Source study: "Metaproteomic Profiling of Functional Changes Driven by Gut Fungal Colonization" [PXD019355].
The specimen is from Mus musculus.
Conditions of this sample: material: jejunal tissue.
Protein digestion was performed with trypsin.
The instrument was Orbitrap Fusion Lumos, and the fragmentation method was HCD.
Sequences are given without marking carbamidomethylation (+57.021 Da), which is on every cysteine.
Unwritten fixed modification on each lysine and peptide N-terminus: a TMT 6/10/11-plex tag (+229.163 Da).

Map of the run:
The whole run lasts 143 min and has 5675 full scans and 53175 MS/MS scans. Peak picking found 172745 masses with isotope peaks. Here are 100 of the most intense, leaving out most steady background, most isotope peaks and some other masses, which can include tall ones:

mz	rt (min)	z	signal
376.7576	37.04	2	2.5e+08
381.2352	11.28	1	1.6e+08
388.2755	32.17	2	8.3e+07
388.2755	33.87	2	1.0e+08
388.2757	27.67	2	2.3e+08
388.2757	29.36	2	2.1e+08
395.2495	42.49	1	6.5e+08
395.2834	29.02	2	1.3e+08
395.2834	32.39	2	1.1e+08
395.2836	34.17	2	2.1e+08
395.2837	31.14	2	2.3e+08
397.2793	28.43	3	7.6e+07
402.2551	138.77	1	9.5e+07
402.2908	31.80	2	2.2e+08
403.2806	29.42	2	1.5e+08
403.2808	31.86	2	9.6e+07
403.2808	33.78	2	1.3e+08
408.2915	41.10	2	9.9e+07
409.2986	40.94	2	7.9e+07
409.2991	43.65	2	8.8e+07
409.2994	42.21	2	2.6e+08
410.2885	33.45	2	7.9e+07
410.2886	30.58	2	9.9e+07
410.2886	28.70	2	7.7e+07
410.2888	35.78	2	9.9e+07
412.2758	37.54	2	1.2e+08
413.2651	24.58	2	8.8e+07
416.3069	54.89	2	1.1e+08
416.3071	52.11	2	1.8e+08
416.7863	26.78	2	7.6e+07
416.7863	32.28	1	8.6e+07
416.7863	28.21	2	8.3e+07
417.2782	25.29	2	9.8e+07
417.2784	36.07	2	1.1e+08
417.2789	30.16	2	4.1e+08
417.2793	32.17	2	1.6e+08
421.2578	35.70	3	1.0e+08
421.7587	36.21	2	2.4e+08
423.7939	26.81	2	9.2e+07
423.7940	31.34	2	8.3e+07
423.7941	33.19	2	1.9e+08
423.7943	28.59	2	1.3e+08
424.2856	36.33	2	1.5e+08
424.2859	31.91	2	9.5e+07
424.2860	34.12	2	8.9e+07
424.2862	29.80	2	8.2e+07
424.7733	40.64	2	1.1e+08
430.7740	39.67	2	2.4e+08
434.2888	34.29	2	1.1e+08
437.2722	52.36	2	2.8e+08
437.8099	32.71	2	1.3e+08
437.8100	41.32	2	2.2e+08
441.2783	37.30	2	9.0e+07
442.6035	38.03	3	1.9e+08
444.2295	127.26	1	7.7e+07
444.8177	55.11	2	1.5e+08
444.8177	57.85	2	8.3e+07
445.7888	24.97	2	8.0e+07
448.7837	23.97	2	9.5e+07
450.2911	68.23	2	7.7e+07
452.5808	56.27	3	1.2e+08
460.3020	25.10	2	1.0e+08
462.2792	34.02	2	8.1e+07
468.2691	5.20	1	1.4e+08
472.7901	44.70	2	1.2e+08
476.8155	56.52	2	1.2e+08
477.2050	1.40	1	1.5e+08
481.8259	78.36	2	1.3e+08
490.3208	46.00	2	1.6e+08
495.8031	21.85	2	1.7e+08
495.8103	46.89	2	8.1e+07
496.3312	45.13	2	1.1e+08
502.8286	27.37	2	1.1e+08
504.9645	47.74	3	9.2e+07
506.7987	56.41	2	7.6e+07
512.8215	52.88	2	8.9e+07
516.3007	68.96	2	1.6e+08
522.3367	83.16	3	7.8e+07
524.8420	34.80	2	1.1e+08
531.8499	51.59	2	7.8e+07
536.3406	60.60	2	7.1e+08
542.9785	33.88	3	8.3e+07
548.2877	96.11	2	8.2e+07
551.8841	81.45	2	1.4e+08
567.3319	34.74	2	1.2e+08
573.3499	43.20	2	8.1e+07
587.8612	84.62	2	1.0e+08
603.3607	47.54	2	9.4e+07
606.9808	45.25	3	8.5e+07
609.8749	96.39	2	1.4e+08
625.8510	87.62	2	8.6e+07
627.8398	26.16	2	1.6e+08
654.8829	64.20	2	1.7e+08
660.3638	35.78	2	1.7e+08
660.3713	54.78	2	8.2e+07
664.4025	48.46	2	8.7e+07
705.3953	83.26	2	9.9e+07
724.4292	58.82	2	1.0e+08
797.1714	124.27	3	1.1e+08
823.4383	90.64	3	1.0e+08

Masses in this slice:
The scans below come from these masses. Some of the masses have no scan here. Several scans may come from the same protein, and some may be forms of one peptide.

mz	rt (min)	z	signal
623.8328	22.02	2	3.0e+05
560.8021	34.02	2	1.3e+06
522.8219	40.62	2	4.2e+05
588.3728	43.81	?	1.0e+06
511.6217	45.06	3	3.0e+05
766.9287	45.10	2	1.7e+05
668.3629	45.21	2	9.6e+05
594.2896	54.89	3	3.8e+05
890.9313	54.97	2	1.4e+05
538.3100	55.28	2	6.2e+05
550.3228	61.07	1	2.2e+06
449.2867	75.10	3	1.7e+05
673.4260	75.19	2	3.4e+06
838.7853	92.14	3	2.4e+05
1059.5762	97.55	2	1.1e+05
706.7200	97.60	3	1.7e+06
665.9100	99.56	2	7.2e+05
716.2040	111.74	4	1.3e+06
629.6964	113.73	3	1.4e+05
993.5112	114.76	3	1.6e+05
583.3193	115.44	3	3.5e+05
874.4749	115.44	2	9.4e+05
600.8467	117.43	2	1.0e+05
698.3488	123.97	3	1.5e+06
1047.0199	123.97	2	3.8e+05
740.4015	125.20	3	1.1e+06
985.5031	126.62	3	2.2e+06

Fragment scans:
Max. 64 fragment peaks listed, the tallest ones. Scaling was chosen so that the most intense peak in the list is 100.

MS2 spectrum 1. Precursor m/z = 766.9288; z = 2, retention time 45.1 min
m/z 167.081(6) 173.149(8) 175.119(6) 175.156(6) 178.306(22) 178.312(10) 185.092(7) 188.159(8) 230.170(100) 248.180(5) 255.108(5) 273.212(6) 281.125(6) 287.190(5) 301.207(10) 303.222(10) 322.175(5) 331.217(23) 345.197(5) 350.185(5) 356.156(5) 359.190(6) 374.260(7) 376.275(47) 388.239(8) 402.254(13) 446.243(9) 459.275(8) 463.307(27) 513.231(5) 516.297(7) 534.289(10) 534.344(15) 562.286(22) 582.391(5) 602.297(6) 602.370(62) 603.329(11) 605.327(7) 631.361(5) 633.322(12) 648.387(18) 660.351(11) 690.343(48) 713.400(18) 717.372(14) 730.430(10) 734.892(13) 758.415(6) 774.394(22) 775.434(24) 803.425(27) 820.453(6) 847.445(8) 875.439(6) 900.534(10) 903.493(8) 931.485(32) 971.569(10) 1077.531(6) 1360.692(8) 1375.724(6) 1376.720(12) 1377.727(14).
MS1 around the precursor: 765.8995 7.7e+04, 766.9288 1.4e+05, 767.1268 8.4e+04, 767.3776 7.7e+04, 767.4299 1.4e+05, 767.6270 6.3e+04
What each peak is: 230.170 -> whole tag, 303.222 -> a1, 331.217 -> b1, 374.260 -> a2, 376.275 -> y1, 402.254 -> b2, 534.289 -> a3, 562.286 -> b3, 602.370 -> y3, 605.327 -> a4, 633.322 -> b4, 690.343 -> b5, 713.400 -> y4-17, 730.430 -> y4, 758.415 -> p-17(2+), 775.434 -> a6, 803.425 -> b6, 900.534 -> y6, 903.493 -> a7, 931.485 -> b7, 971.569 -> y7
Best candidate: TACAGIQPEK
Conf.: 99%
Protein: NAD-dependent malic enzyme, mitochondrial (Me2, Q99KE1)

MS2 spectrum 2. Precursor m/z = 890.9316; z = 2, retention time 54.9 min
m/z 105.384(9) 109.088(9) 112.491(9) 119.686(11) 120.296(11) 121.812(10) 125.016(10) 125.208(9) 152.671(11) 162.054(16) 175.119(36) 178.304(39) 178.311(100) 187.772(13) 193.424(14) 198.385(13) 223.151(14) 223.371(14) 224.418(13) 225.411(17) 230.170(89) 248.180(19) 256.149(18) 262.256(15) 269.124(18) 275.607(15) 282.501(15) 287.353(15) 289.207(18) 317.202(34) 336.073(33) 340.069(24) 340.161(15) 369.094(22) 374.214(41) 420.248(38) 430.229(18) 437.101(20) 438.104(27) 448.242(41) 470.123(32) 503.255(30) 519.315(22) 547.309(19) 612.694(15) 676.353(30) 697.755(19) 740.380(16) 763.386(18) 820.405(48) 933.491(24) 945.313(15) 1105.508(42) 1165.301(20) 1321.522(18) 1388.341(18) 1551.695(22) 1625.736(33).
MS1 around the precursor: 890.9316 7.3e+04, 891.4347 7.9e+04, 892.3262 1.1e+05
What each peak is: 175.119 -> y1, 230.170 -> whole tag, 289.207 -> a1, 317.202 -> b1, 374.214 -> y3, 420.248 -> a2, 430.229 -> b2-18, 448.242 -> b2, 503.255 -> y4, 519.315 -> a3, 547.309 -> b3, 676.353 -> b4, 763.386 -> b5, 820.405 -> b6, 933.491 -> b7, 1105.508 -> y10
Best candidate: SMVESGLSEEEAQR
Conf.: 99%
Protein: NAD-dependent malic enzyme, mitochondrial (Me2, Q99KE1)

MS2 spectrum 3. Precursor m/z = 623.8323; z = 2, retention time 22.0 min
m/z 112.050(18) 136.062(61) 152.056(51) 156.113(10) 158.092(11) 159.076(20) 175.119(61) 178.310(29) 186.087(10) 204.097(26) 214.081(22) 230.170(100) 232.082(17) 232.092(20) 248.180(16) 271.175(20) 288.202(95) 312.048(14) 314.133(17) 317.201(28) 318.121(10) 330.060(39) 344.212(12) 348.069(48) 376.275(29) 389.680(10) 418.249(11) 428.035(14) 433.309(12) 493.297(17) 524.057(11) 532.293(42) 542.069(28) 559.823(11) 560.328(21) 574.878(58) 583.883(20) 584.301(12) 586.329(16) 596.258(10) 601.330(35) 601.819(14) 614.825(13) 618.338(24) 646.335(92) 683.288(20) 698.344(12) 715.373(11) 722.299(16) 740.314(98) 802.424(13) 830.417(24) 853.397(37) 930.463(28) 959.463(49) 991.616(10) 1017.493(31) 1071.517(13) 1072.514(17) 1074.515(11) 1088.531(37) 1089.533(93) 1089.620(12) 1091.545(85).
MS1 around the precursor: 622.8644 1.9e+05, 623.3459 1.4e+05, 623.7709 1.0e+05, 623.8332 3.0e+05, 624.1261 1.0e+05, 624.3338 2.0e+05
What each peak is: 158.092 -> y1-17, 175.119 -> y1, 230.170 -> whole tag, 271.175 -> y2-17, 288.202 -> y2, 314.133 -> internal PSE, 317.201 -> b1, 418.249 -> b2, 532.293 -> b3, 584.301 -> y5-17, 601.330 -> y5, 614.825 -> p-18(2+), 618.338 -> a4, 646.335 -> b4, 698.344 -> y6-17, 715.373 -> y6, 802.424 -> a6, 830.417 -> b6, 930.463 -> y8, 959.463 -> b7
Best candidate: STNNPSELR
Conf.: 99%
Protein: COP9 signalosome complex subunit 3 (Cops3, O88543)

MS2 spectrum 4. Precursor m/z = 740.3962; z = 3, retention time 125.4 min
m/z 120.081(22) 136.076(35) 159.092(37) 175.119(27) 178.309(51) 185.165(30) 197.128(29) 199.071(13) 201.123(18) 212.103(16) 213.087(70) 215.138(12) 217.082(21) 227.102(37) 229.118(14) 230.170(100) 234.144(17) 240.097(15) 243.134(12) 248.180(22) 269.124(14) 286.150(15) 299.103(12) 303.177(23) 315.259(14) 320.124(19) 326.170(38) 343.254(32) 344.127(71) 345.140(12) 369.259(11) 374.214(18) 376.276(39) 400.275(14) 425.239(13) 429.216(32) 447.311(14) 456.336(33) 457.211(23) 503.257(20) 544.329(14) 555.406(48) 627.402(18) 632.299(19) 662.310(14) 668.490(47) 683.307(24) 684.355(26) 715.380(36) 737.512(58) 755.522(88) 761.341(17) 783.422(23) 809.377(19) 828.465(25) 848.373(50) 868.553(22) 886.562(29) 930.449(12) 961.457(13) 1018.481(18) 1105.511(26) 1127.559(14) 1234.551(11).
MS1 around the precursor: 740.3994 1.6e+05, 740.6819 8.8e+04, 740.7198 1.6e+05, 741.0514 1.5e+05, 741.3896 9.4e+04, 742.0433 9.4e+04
Relative to scan 2, the neutral mass is about 438.32 Da heavier. The peaks in common include that scan's y1, y3, y4 and y10. Moved by the same mass: scan 2's b1 to 755.522 (b5 here), b2 to 886.562 (b6 here).
What each peak is: 175.119 -> y1, 230.170 -> whole tag, 286.150 -> y2-17, 303.177 -> y2, 315.259 -> a1, 343.254 -> b1, 374.214 -> y3, 456.336 -> b2, 503.257 -> y4, 555.406 -> b3, 632.299 -> y5, 668.490 -> b4, 737.512 -> b5-18, 755.522 -> b5, 761.341 -> y6, 848.373 -> y7, 868.553 -> b6-18, 886.562 -> b6, 930.449 -> y17-17(2+), 961.457 -> y8, 1018.481 -> y9, 1105.511 -> y10, 1234.551 -> y11
Best candidate: LIVLSMVESGLSEEEAQR
Conf.: 99%
Protein: NAD-dependent malic enzyme, mitochondrial (Me2, Q99KE1)

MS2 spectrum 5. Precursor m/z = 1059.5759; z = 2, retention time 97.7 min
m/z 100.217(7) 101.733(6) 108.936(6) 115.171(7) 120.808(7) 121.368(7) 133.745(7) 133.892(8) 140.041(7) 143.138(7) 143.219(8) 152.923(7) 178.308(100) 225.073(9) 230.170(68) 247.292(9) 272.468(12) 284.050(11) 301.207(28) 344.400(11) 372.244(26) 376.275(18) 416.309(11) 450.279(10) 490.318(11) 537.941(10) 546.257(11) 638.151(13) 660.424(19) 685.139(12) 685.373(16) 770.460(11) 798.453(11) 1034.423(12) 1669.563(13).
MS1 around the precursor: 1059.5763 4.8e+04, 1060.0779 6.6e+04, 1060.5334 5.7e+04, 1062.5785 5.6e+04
What each peak is: 230.170 -> whole tag, 301.207 -> b1, 372.244 -> b2, 376.275 -> y1, 490.318 -> y2, 546.257 -> internal PATFE, 660.424 -> y4, 685.373 -> b5, 770.460 -> a6, 798.453 -> b6
Best candidate: AAPESIPATFEDAVNK
Conf.: 90%
Protein: NAD-dependent malic enzyme, mitochondrial (Me2, Q99KE1)

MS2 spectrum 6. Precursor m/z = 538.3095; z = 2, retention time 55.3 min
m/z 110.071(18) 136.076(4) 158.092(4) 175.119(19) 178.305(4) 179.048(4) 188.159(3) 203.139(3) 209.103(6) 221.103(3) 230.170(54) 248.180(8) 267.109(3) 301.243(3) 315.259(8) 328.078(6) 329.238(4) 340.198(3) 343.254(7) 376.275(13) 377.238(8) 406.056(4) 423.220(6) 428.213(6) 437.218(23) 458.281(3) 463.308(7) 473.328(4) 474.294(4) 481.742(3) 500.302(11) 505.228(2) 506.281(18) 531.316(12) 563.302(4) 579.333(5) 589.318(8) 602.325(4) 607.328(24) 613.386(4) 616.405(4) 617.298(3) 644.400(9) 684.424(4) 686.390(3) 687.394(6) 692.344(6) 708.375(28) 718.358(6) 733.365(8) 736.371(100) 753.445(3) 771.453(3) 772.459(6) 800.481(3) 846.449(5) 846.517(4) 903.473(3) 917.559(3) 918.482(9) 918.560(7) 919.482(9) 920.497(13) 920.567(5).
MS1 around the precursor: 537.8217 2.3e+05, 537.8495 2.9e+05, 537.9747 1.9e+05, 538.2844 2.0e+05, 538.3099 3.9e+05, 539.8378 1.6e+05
What each peak is: 158.092 -> y1-17, 175.119 -> y1, 230.170 -> whole tag, 315.259 -> a1, 343.254 -> b1, 474.294 -> b2, 531.316 -> b3, 602.325 -> y5, 616.405 -> a4, 644.400 -> b4, 733.365 -> y6, 772.459 -> b5
Best candidate: IMGIQER
Conf.: 80%
Not ruled out: none of these, 20%
Protein: NAD-dependent malic enzyme, mitochondrial (Me2, Q99KE1), if the peptide is right

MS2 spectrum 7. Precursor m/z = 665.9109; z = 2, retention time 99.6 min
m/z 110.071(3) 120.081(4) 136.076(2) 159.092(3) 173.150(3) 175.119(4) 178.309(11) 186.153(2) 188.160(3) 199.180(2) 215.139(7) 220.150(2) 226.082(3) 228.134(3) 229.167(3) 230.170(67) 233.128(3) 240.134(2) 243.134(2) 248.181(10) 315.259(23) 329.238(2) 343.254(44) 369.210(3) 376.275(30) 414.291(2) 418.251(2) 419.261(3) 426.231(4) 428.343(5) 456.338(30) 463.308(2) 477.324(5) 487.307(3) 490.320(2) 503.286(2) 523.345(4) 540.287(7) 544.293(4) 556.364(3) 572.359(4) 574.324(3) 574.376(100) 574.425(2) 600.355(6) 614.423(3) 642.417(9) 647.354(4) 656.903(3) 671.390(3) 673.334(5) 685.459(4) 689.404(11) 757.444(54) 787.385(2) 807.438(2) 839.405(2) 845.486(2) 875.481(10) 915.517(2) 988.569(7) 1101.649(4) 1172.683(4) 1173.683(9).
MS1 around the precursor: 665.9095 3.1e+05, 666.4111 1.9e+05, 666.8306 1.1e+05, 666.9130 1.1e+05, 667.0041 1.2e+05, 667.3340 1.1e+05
What each peak is: 159.092 -> imm. W, 230.170 -> whole tag, 315.259 -> a1, 343.254 -> b1, 376.275 -> y1, 428.343 -> a2, 456.338 -> b2, 477.324 -> y2, 556.364 -> y3-18, 574.376 -> y3, 614.423 -> a3, 642.417 -> b3, 656.903 -> p-18(2+), 671.390 -> y4-18, 689.404 -> y4, 757.444 -> b4, 875.481 -> y5, 988.569 -> y6
Best candidate: LLWDPTK
Conf.: 99%
Protein: Flavin reductase (NADPH) (Blvrb, Q923D2)

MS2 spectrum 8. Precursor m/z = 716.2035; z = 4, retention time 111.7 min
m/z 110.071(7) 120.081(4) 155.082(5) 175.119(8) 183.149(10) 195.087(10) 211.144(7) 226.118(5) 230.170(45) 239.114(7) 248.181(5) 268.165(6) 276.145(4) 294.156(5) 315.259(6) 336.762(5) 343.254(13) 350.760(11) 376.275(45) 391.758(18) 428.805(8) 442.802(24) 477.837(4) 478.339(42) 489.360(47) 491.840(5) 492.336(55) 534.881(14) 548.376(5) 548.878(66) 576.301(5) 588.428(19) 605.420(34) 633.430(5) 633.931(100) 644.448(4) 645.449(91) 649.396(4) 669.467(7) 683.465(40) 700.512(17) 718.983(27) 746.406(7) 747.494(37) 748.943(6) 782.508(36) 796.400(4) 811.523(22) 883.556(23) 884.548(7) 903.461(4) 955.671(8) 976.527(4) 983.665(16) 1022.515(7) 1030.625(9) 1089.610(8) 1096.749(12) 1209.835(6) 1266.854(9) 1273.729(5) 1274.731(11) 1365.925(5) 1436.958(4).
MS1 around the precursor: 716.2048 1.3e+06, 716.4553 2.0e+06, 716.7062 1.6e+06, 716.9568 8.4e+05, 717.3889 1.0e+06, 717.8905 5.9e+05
What each peak is: 110.071 -> imm. H, 120.081 -> imm. F, 155.082 -> internal GP, 183.149 -> internal PL-28, 195.087 -> internal HG, 211.144 -> internal PL, 226.118 -> internal AGP, 230.170 -> whole tag, 239.114 -> internal TH, 268.165 -> internal GPL, 294.156 -> internal HGV, 315.259 -> a1, 343.254 -> b1, 350.760 -> b2(2+), 376.275 -> y1, 391.758 -> y5(2+), 442.802 -> b4(2+), 489.360 -> y2, 492.336 -> b5(2+), 548.878 -> b6(2+), 588.428 -> y3, 605.420 -> b7(2+), 633.931 -> b8(2+), 645.449 -> y4, 649.396 -> y10(2+), 683.465 -> b9(2+), 700.512 -> b2, 718.983 -> b10(2+), 747.494 -> b11(2+), 748.943 -> y13(2+), 782.508 -> y5, 811.523 -> b13(2+), 883.556 -> y6, 955.671 -> a5, 983.665 -> b5, 1030.625 -> y7, 1096.749 -> b6, 1209.835 -> b7, 1266.854 -> b8, 1365.925 -> b9, 1436.958 -> b10
Best candidate: LKPSVIIGVAGAGPLFTHGVIK
Conf.: 99%
Protein: NAD-dependent malic enzyme, mitochondrial (Me2, Q99KE1)

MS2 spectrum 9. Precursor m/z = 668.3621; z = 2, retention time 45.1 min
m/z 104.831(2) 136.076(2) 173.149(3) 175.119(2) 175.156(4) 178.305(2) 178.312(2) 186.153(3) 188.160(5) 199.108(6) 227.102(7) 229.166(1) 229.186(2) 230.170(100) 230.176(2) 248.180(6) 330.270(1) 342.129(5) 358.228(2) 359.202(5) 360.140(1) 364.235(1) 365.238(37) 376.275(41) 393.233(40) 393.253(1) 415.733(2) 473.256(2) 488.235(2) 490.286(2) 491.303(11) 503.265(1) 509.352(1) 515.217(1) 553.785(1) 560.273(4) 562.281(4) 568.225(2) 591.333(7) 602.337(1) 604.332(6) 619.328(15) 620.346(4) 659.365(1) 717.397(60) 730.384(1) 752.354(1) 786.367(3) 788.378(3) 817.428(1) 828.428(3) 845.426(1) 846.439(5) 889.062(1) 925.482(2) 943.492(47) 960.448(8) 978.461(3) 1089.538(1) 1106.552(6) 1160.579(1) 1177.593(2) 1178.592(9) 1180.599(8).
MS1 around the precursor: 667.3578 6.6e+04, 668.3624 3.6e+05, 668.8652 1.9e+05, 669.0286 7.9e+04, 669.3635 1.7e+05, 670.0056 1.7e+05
What each peak is: 136.076 -> imm. Y, 199.108 -> internal PE-28, 227.102 -> internal PE, 230.170 -> whole tag, 342.129 -> internal PED, 359.202 -> y4(2+), 365.238 -> a1, 376.275 -> y1, 393.233 -> b1, 490.286 -> b2, 491.303 -> y2, 568.225 -> internal PEPED, 591.333 -> a3, 602.337 -> y3-18, 619.328 -> b3, 620.346 -> y3, 717.397 -> y4, 817.428 -> a5, 828.428 -> y5-18, 845.426 -> b5, 846.439 -> y5, 925.482 -> y6-18, 943.492 -> y6, 960.448 -> b6
Best candidate: YPEPEDK
Conf.: 99%
Protein: NAD-dependent malic enzyme, mitochondrial (Me2, Q99KE1)

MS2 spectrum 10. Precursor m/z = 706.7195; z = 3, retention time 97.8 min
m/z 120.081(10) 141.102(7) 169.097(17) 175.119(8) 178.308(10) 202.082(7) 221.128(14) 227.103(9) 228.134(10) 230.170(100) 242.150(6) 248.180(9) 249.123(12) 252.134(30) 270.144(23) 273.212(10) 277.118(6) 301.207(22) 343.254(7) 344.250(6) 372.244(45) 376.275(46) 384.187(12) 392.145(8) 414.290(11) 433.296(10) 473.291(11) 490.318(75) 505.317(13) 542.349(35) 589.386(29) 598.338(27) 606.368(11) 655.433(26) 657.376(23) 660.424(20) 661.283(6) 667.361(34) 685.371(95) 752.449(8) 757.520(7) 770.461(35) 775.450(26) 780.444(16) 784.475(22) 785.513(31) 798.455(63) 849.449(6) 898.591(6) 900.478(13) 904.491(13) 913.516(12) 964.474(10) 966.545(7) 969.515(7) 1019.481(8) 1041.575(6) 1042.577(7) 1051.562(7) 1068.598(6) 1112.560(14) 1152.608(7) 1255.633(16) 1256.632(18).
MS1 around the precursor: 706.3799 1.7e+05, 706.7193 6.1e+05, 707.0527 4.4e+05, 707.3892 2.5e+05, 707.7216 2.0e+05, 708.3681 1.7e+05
Same neutral mass as scan 5, in a different charge state and at about the same time. Recurring here: that scan's b1, b2, b5, b6, y1, y2 and y4.
What each peak is: 120.081 -> imm. F, 141.102 -> internal AP-28, 169.097 -> internal AP, 221.128 -> internal TF-28, 227.103 -> internal PE, 230.170 -> whole tag, 249.123 -> internal TF, 252.134 -> internal PAT-18, 270.144 -> internal PAT, 273.212 -> a1, 277.118 -> internal FE, 301.207 -> b1, 344.250 -> a2, 372.244 -> b2, 376.275 -> y1, 392.145 -> internal FED, 473.291 -> y2-17, 490.318 -> y2, 589.386 -> y3, 598.338 -> b4, 657.376 -> a5, 660.424 -> y4, 661.283 -> internal PATFED, 667.361 -> b5-18, 685.371 -> b5, 770.461 -> a6, 775.450 -> y5, 780.444 -> b6-18, 798.455 -> b6, 900.478 -> y15-18(2+), 904.491 -> y6, 966.545 -> b8, 1051.562 -> y7, 1152.608 -> y8
Best candidate: AAPESIPATFEDAVNK
Conf.: 99%
Protein: NAD-dependent malic enzyme, mitochondrial (Me2, Q99KE1)

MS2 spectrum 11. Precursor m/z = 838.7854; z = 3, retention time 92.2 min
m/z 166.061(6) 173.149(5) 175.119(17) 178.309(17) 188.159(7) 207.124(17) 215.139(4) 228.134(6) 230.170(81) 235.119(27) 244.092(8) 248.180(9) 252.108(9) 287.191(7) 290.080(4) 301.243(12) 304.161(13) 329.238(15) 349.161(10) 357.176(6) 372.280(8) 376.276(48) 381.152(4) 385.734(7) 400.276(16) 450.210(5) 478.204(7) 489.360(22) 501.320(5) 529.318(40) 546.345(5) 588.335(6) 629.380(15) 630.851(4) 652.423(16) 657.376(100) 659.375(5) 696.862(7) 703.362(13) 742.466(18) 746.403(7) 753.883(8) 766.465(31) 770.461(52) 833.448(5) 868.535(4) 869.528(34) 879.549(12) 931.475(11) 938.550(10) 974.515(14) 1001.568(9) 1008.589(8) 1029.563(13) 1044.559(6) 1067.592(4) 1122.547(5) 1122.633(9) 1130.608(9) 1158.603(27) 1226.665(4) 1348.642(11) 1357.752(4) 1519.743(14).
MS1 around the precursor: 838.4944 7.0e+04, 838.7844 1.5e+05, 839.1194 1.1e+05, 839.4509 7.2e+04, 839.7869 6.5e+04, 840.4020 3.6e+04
What each peak is: 207.124 -> internal PH-28, 228.134 -> internal IN, 230.170 -> whole tag, 235.119 -> internal PH, 244.092 -> internal NE, 252.108 -> internal HN, 287.191 -> b1, 290.080 -> internal CE, 349.161 -> internal PHN, 357.176 -> internal NEI, 372.280 -> a2, 376.276 -> y1, 381.152 -> internal HNE, 400.276 -> b2, 478.204 -> internal EPHN, 489.360 -> y2, 501.320 -> a3, 529.318 -> b3, 629.380 -> a4, 652.423 -> y3, 657.376 -> b4, 696.862 -> b10(2+), 742.466 -> a5, 753.883 -> b11(2+), 766.465 -> y4, 770.461 -> b5, 869.528 -> b6, 879.549 -> y5, 1001.568 -> a7, 1008.589 -> y6, 1029.563 -> b7, 1122.633 -> y7, 1130.608 -> a8, 1158.603 -> b8
Best candidate: GLEQIVCEPHNEINYLK
Conf.: 99%
Protein: Integrin alpha-6 (Itga6, Q61739)

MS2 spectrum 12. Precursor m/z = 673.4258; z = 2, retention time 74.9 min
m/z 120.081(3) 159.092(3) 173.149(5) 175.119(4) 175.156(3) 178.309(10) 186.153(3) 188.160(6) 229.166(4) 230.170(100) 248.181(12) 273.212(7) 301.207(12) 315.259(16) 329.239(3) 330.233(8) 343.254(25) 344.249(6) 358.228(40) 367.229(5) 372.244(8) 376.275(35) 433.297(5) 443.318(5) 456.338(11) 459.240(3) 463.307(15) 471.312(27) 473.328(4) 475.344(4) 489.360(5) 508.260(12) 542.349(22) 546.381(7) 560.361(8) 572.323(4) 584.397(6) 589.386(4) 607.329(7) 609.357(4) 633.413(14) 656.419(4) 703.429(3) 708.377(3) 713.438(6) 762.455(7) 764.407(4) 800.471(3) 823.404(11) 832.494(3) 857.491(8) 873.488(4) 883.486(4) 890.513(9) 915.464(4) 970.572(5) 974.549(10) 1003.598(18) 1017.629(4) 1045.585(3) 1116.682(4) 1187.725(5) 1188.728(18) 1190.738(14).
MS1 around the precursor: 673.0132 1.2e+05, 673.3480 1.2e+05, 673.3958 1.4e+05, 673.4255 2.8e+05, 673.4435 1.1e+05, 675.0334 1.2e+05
What each peak is: 230.170 -> whole tag, 315.259 -> a1, 343.254 -> b1, 376.275 -> y1, 456.338 -> b2, 489.360 -> y2, 546.381 -> y3, 584.397 -> b3, 633.413 -> y4, 713.438 -> b4, 762.455 -> y5, 800.471 -> b5, 857.491 -> b6, 873.488 -> y6-17, 890.513 -> y6, 970.572 -> b7, 1003.598 -> y7
Best candidate: ILQESGLK
Conf.: 95%
Protein: Flavin reductase (NADPH) (Blvrb, Q923D2)

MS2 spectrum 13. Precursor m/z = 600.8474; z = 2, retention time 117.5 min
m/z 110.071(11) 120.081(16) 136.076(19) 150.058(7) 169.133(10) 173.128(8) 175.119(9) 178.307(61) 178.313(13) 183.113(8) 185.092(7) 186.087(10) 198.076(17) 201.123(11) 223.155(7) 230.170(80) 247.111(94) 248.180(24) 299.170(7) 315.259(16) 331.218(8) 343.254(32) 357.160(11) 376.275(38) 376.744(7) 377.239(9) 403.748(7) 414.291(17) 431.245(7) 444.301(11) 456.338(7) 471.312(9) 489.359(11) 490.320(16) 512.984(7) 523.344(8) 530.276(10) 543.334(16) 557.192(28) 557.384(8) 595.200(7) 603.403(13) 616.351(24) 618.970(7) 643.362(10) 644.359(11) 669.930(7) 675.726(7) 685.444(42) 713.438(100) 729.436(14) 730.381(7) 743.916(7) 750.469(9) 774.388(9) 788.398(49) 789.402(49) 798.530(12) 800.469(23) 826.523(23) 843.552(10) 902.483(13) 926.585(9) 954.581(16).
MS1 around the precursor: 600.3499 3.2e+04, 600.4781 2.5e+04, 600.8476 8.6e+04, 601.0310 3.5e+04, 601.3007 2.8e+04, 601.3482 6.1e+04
What each peak is: 150.058 -> y1, 230.170 -> whole tag, 247.111 -> y2, 315.259 -> a1, 343.254 -> b1, 357.160 -> y3-18, 414.291 -> b2, 543.334 -> b3, 685.444 -> a5, 713.438 -> b5, 798.530 -> a6, 826.523 -> b6, 926.585 -> a7, 954.581 -> b7
Best candidate: IAEGLLQPM
Conf.: 99%
Protein: Unconventional myosin-Vb (Myo5b, P21271)

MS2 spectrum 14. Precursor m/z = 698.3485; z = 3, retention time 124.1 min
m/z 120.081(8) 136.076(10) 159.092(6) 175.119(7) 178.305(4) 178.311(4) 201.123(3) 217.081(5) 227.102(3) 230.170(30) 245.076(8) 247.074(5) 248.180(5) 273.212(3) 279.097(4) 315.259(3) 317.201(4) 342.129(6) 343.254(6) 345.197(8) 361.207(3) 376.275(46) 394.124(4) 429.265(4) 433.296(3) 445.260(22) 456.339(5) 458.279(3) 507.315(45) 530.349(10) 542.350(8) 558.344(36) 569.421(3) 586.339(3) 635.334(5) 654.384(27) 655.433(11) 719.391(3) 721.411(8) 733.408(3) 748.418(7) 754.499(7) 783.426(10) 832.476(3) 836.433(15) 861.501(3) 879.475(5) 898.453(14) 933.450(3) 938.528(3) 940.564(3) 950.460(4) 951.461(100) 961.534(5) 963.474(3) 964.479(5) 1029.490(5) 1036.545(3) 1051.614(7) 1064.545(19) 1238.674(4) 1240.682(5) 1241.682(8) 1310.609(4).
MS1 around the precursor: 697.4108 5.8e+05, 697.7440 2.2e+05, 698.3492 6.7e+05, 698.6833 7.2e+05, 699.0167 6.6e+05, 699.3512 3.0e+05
What each peak is: 120.081 -> imm. F, 136.076 -> imm. Y, 217.081 -> internal DE-28, 230.170 -> whole tag, 245.076 -> internal DE, 247.074 -> internal MD, 279.097 -> internal YD, 317.201 -> b1, 376.275 -> y1, 394.124 -> internal YDD, 445.260 -> b2, 507.315 -> y2, 530.349 -> a3, 558.344 -> b3, 654.384 -> y3, 721.411 -> b4, 783.426 -> y4, 836.433 -> b5, 898.453 -> y5, 933.450 -> b6-18, 951.461 -> b6, 1029.490 -> y6, 1036.545 -> a7, 1064.545 -> b7, 1310.609 -> b9
Best candidate: SQLYDDLMDEFMK
Conf.: 99%
Protein: NAD-dependent malic enzyme, mitochondrial (Me2, Q99KE1)

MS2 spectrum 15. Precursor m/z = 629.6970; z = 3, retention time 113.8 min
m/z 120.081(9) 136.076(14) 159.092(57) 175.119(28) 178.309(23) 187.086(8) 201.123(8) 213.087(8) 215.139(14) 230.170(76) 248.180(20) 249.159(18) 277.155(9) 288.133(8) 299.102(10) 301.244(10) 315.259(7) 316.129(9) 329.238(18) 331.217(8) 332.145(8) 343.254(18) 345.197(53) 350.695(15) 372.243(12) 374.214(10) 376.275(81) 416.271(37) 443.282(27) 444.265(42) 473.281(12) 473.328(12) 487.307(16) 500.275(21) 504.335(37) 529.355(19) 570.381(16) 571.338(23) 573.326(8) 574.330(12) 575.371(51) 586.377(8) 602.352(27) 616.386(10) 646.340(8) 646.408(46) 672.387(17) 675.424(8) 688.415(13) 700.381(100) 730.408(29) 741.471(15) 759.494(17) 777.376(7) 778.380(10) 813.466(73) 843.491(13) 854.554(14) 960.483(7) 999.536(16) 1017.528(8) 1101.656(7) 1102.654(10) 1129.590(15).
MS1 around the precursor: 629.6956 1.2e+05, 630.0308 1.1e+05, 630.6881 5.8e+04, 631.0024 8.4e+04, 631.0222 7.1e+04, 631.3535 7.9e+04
What each peak is: 159.092 -> imm. W, 230.170 -> whole tag, 288.133 -> internal WE-28, 316.129 -> internal WE, 372.243 -> b2, 376.275 -> y1, 443.282 -> b3, 487.307 -> y2-17, 504.335 -> y2, 571.338 -> b4, 575.371 -> y3, 646.408 -> y4, 672.387 -> a5, 700.381 -> b5, 759.494 -> y5, 813.466 -> b6, 999.536 -> b7
Best candidate: AAAQELWELAAQK
Conf.: 99%
Protein: Biliverdin reductase A (Blvra, Q9CY64)

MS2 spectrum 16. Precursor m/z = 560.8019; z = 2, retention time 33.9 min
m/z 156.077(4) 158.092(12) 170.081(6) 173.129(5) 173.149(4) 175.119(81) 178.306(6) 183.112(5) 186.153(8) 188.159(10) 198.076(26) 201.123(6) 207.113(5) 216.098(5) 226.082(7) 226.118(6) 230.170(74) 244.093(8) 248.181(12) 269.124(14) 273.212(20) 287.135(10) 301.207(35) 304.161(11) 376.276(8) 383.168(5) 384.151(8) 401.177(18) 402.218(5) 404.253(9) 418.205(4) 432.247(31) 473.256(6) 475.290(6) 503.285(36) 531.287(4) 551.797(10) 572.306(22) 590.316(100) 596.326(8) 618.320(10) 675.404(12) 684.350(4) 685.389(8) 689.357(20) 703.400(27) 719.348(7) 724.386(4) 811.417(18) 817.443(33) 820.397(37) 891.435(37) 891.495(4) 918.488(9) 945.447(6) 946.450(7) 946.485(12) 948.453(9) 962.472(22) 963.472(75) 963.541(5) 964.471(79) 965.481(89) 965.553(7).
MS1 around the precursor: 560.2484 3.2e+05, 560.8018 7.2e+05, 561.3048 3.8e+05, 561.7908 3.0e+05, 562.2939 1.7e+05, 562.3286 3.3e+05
What each peak is: 158.092 -> y1-17, 173.129 -> internal SI-28, 175.119 -> y1, 183.112 -> internal SI-18, 201.123 -> internal SI, 216.098 -> internal NE-28, 226.082 -> internal NE-18, 230.170 -> whole tag, 244.093 -> internal NE, 273.212 -> a1, 287.135 -> y2-17, 301.207 -> b1, 304.161 -> y2, 401.177 -> y3-17, 404.253 -> a2, 418.205 -> y3, 432.247 -> b2, 475.290 -> a3, 503.285 -> b3, 531.287 -> y4, 551.797 -> p-18(2+), 572.306 -> b4-18, 590.316 -> b4, 618.320 -> y5, 675.404 -> a5, 685.389 -> b5-18, 689.357 -> y6, 703.400 -> b5, 817.443 -> b6, 820.397 -> y7, 918.488 -> a7, 946.485 -> b7
Best candidate: AMASINER
Conf.: 99%
Protein: NAD-dependent malic enzyme, mitochondrial (Me2, Q99KE1)

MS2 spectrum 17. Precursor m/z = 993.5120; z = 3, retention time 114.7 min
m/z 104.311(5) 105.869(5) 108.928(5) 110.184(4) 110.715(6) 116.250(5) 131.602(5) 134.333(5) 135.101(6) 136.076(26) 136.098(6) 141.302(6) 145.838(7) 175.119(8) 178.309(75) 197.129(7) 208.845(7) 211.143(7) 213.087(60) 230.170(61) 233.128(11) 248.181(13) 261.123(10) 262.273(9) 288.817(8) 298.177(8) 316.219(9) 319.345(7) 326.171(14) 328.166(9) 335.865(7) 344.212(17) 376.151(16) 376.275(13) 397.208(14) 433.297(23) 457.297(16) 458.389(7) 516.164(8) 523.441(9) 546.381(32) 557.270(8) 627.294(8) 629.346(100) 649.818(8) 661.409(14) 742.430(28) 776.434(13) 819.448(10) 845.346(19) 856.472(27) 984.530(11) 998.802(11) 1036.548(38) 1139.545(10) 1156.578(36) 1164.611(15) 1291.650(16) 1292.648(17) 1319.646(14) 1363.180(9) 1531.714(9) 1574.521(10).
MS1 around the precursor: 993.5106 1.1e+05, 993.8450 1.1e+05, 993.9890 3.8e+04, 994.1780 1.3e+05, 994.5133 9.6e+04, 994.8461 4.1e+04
What each peak is: 136.076 -> imm. Y, 213.087 -> internal PD, 230.170 -> whole tag, 233.128 -> internal YP-28, 261.123 -> internal YP, 316.219 -> a1, 326.171 -> internal PDI, 344.212 -> b1, 376.151 -> internal YPD, 376.275 -> y1, 397.208 -> internal PDIA, 433.297 -> y2, 457.297 -> b2, 546.381 -> y3, 629.346 -> b4, 661.409 -> y4, 742.430 -> b5, 776.434 -> y5, 856.472 -> b6, 984.530 -> b7, 1036.548 -> y7, 1139.545 -> b9-17, 1156.578 -> b9, 1164.611 -> y9, 1291.650 -> a10, 1292.648 -> a10 iso1, 1319.646 -> b10, 1531.714 -> b12
Best candidate: NIGDINQDGYPDIAVGAPYDDLGK
Conf.: 99%
Protein: Integrin alpha-6 (Itga6, Q61739)

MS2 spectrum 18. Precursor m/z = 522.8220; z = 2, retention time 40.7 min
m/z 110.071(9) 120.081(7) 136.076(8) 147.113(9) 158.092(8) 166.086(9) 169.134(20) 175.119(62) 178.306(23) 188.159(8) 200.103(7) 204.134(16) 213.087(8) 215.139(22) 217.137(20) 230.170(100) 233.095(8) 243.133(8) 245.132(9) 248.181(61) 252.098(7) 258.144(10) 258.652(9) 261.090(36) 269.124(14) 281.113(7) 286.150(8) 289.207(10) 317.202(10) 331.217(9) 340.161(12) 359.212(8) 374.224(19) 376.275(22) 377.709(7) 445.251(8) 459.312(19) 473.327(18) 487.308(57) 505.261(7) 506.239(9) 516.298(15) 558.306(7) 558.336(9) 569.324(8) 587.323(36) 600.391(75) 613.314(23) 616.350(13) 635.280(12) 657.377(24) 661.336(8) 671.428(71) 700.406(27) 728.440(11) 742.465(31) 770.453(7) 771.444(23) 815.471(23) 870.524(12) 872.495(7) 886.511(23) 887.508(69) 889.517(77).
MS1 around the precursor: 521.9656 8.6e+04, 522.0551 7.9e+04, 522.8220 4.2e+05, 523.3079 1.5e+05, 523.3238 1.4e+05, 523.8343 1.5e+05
What each peak is: 158.092 -> y1-17, 175.119 -> y1, 230.170 -> whole tag, 286.150 -> y2-17, 289.207 -> a1, 317.202 -> b1, 374.224 -> b2, 445.251 -> y4, 459.312 -> a3, 487.308 -> b3, 558.336 -> y5, 600.391 -> b4, 671.428 -> b5, 728.440 -> y7, 742.465 -> b6, 870.524 -> b7
Best candidate: SGLLAAQR
Conf.: 99%
Protein: NAD-dependent malic enzyme, mitochondrial (Me2, Q99KE1)

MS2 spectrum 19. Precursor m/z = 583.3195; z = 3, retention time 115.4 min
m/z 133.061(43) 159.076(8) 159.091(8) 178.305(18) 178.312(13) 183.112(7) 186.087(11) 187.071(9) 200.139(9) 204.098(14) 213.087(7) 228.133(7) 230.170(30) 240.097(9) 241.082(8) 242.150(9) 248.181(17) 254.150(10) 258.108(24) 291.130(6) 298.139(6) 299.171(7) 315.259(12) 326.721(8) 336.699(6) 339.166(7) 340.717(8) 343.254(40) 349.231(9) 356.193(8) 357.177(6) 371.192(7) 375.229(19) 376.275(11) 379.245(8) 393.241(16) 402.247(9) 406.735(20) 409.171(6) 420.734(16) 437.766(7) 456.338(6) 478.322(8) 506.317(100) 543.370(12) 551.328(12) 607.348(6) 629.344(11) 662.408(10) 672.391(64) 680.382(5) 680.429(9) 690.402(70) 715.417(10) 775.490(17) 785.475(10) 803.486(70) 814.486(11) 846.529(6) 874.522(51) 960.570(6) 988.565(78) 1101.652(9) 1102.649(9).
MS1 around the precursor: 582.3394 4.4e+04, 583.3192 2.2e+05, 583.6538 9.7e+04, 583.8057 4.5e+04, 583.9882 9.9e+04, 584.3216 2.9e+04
What each peak is: 133.061 -> y1, 159.076 -> internal SA, 186.087 -> y2-18, 187.071 -> y2-17, 200.139 -> internal NI-28, 204.098 -> y2, 228.133 -> internal NI, 230.170 -> whole tag, 240.097 -> internal QE-18, 242.150 -> internal IQ, 258.108 -> internal QE, 291.130 -> y3, 299.171 -> internal LAN, 315.259 -> a1, 339.166 -> internal QEV-18, 343.254 -> b1, 356.193 -> internal NIQ, 357.177 -> internal QEV, 371.192 -> internal IQE, 478.322 -> a2, 506.317 -> b2, 662.408 -> a4, 672.391 -> b4-18, 690.402 -> b4, 775.490 -> a5, 785.475 -> b5-18, 803.486 -> b5, 846.529 -> a6, 874.522 -> b6, 960.570 -> a7, 988.565 -> b7, 1101.652 -> b8, 1102.649 -> b8 iso1
Best candidate: LYPSLANIQEVSAN
Conf.: 99%
Protein: NAD-dependent malic enzyme, mitochondrial (Me2, Q99KE1)

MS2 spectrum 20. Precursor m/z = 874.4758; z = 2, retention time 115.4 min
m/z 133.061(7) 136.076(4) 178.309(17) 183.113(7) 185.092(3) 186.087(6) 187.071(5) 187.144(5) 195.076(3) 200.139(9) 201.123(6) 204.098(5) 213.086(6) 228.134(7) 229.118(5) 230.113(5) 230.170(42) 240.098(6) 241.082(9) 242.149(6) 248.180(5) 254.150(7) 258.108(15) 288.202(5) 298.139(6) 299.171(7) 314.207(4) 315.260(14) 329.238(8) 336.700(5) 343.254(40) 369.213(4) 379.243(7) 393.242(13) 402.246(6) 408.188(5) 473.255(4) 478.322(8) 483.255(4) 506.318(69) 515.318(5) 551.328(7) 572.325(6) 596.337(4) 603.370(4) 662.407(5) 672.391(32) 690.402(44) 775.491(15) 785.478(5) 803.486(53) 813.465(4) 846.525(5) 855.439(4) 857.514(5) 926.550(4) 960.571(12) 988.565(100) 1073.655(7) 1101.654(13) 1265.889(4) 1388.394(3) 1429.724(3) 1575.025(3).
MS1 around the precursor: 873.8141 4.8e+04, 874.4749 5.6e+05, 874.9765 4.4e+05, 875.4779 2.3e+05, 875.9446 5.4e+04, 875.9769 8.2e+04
The same neutral mass as scan 19, in a different charge state and at about the same time. Recurring here: that scan's b1, b2, b4, b5, b7, b8, y1 and y2.
What each peak is: 133.061 -> y1, 136.076 -> imm. Y, 183.113 -> internal SL-18, 185.092 -> internal PS, 186.087 -> y2-18, 187.071 -> y2-17, 200.139 -> internal NI-28, 201.123 -> internal SL, 204.098 -> y2, 228.134 -> internal NI, 229.118 -> internal EV, 230.113 -> internal QE-28, 230.170 -> whole tag, 240.098 -> internal QE-18, 242.149 -> internal IQ, 258.108 -> internal QE, 299.171 -> internal LAN, 315.260 -> a1, 343.254 -> b1, 369.213 -> internal PSLA, 478.322 -> a2, 483.255 -> internal PSLAN, 506.318 -> b2, 596.337 -> internal PSLANI, 603.370 -> b3, 662.407 -> a4, 672.391 -> b4-18, 690.402 -> b4, 775.491 -> a5, 785.478 -> b5-18, 803.486 -> b5, 960.571 -> a7, 988.565 -> b7, 1073.655 -> a8, 1101.654 -> b8
Best candidate: LYPSLANIQEVSAN
Conf.: 99%
Protein: NAD-dependent malic enzyme, mitochondrial (Me2, Q99KE1)

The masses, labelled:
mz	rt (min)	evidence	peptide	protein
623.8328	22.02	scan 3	STNNPSELR	Cops3
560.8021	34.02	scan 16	AMASINER	Me2
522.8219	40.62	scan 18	SGLLAAQR	Me2
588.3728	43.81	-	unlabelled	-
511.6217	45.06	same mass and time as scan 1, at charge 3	TACAGIQPEK	Me2
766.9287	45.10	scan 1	TACAGIQPEK	Me2
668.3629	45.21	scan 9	YPEPEDK	Me2
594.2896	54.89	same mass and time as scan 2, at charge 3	SMVESGLSEEEAQR	Me2
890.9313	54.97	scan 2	SMVESGLSEEEAQR	Me2
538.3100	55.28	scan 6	IMGIQER (uncertain)	Me2, if the peptide is right
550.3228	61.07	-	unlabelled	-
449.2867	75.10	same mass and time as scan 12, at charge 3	ILQESGLK	Blvrb
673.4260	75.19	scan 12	ILQESGLK	Blvrb
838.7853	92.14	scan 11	GLEQIVCEPHNEINYLK	Itga6
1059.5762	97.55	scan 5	AAPESIPATFEDAVNK	Me2
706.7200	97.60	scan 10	AAPESIPATFEDAVNK	Me2
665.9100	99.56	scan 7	LLWDPTK	Blvrb
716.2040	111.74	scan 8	LKPSVIIGVAGAGPLFTHGVIK	Me2
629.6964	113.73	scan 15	AAAQELWELAAQK	Blvra
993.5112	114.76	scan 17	NIGDINQDGYPDIAVGAPYDDLGK	Itga6
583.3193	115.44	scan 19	LYPSLANIQEVSAN	Me2
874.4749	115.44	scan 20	LYPSLANIQEVSAN	Me2
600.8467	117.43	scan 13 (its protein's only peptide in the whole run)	IAEGLLQPM	Myo5b (rests on one peptide)
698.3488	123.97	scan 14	SQLYDDLMDEFMK	Me2
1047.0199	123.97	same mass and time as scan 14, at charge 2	SQLYDDLMDEFMK	Me2
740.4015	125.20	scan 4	LIVLSMVESGLSEEEAQR	Me2
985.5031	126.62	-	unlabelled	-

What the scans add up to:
- Scans 1, 2, 4, 5, 8, 9, 10, 14, 16, 18, 19 and 20: 10 peptides of NAD-dependent malic enzyme, mitochondrial (Me2, Q99KE1). These scans cover residues 188-197, 228-240, 289-296, 322-339, 368-413, 512-525 and 543-549 of its 589 residues. Scan 6 may belong here too.
- Scans 7 and 12: 2 peptides of Flavin reductase (NADPH) (Blvrb, Q923D2). These scans cover residues 114-120 and 138-145 of its 206 residues.
- Scans 11 and 17: 2 peptides of Integrin alpha-6 (Itga6, Q61739). These scans cover residues 383-406 and 875-891 of its 1091 residues.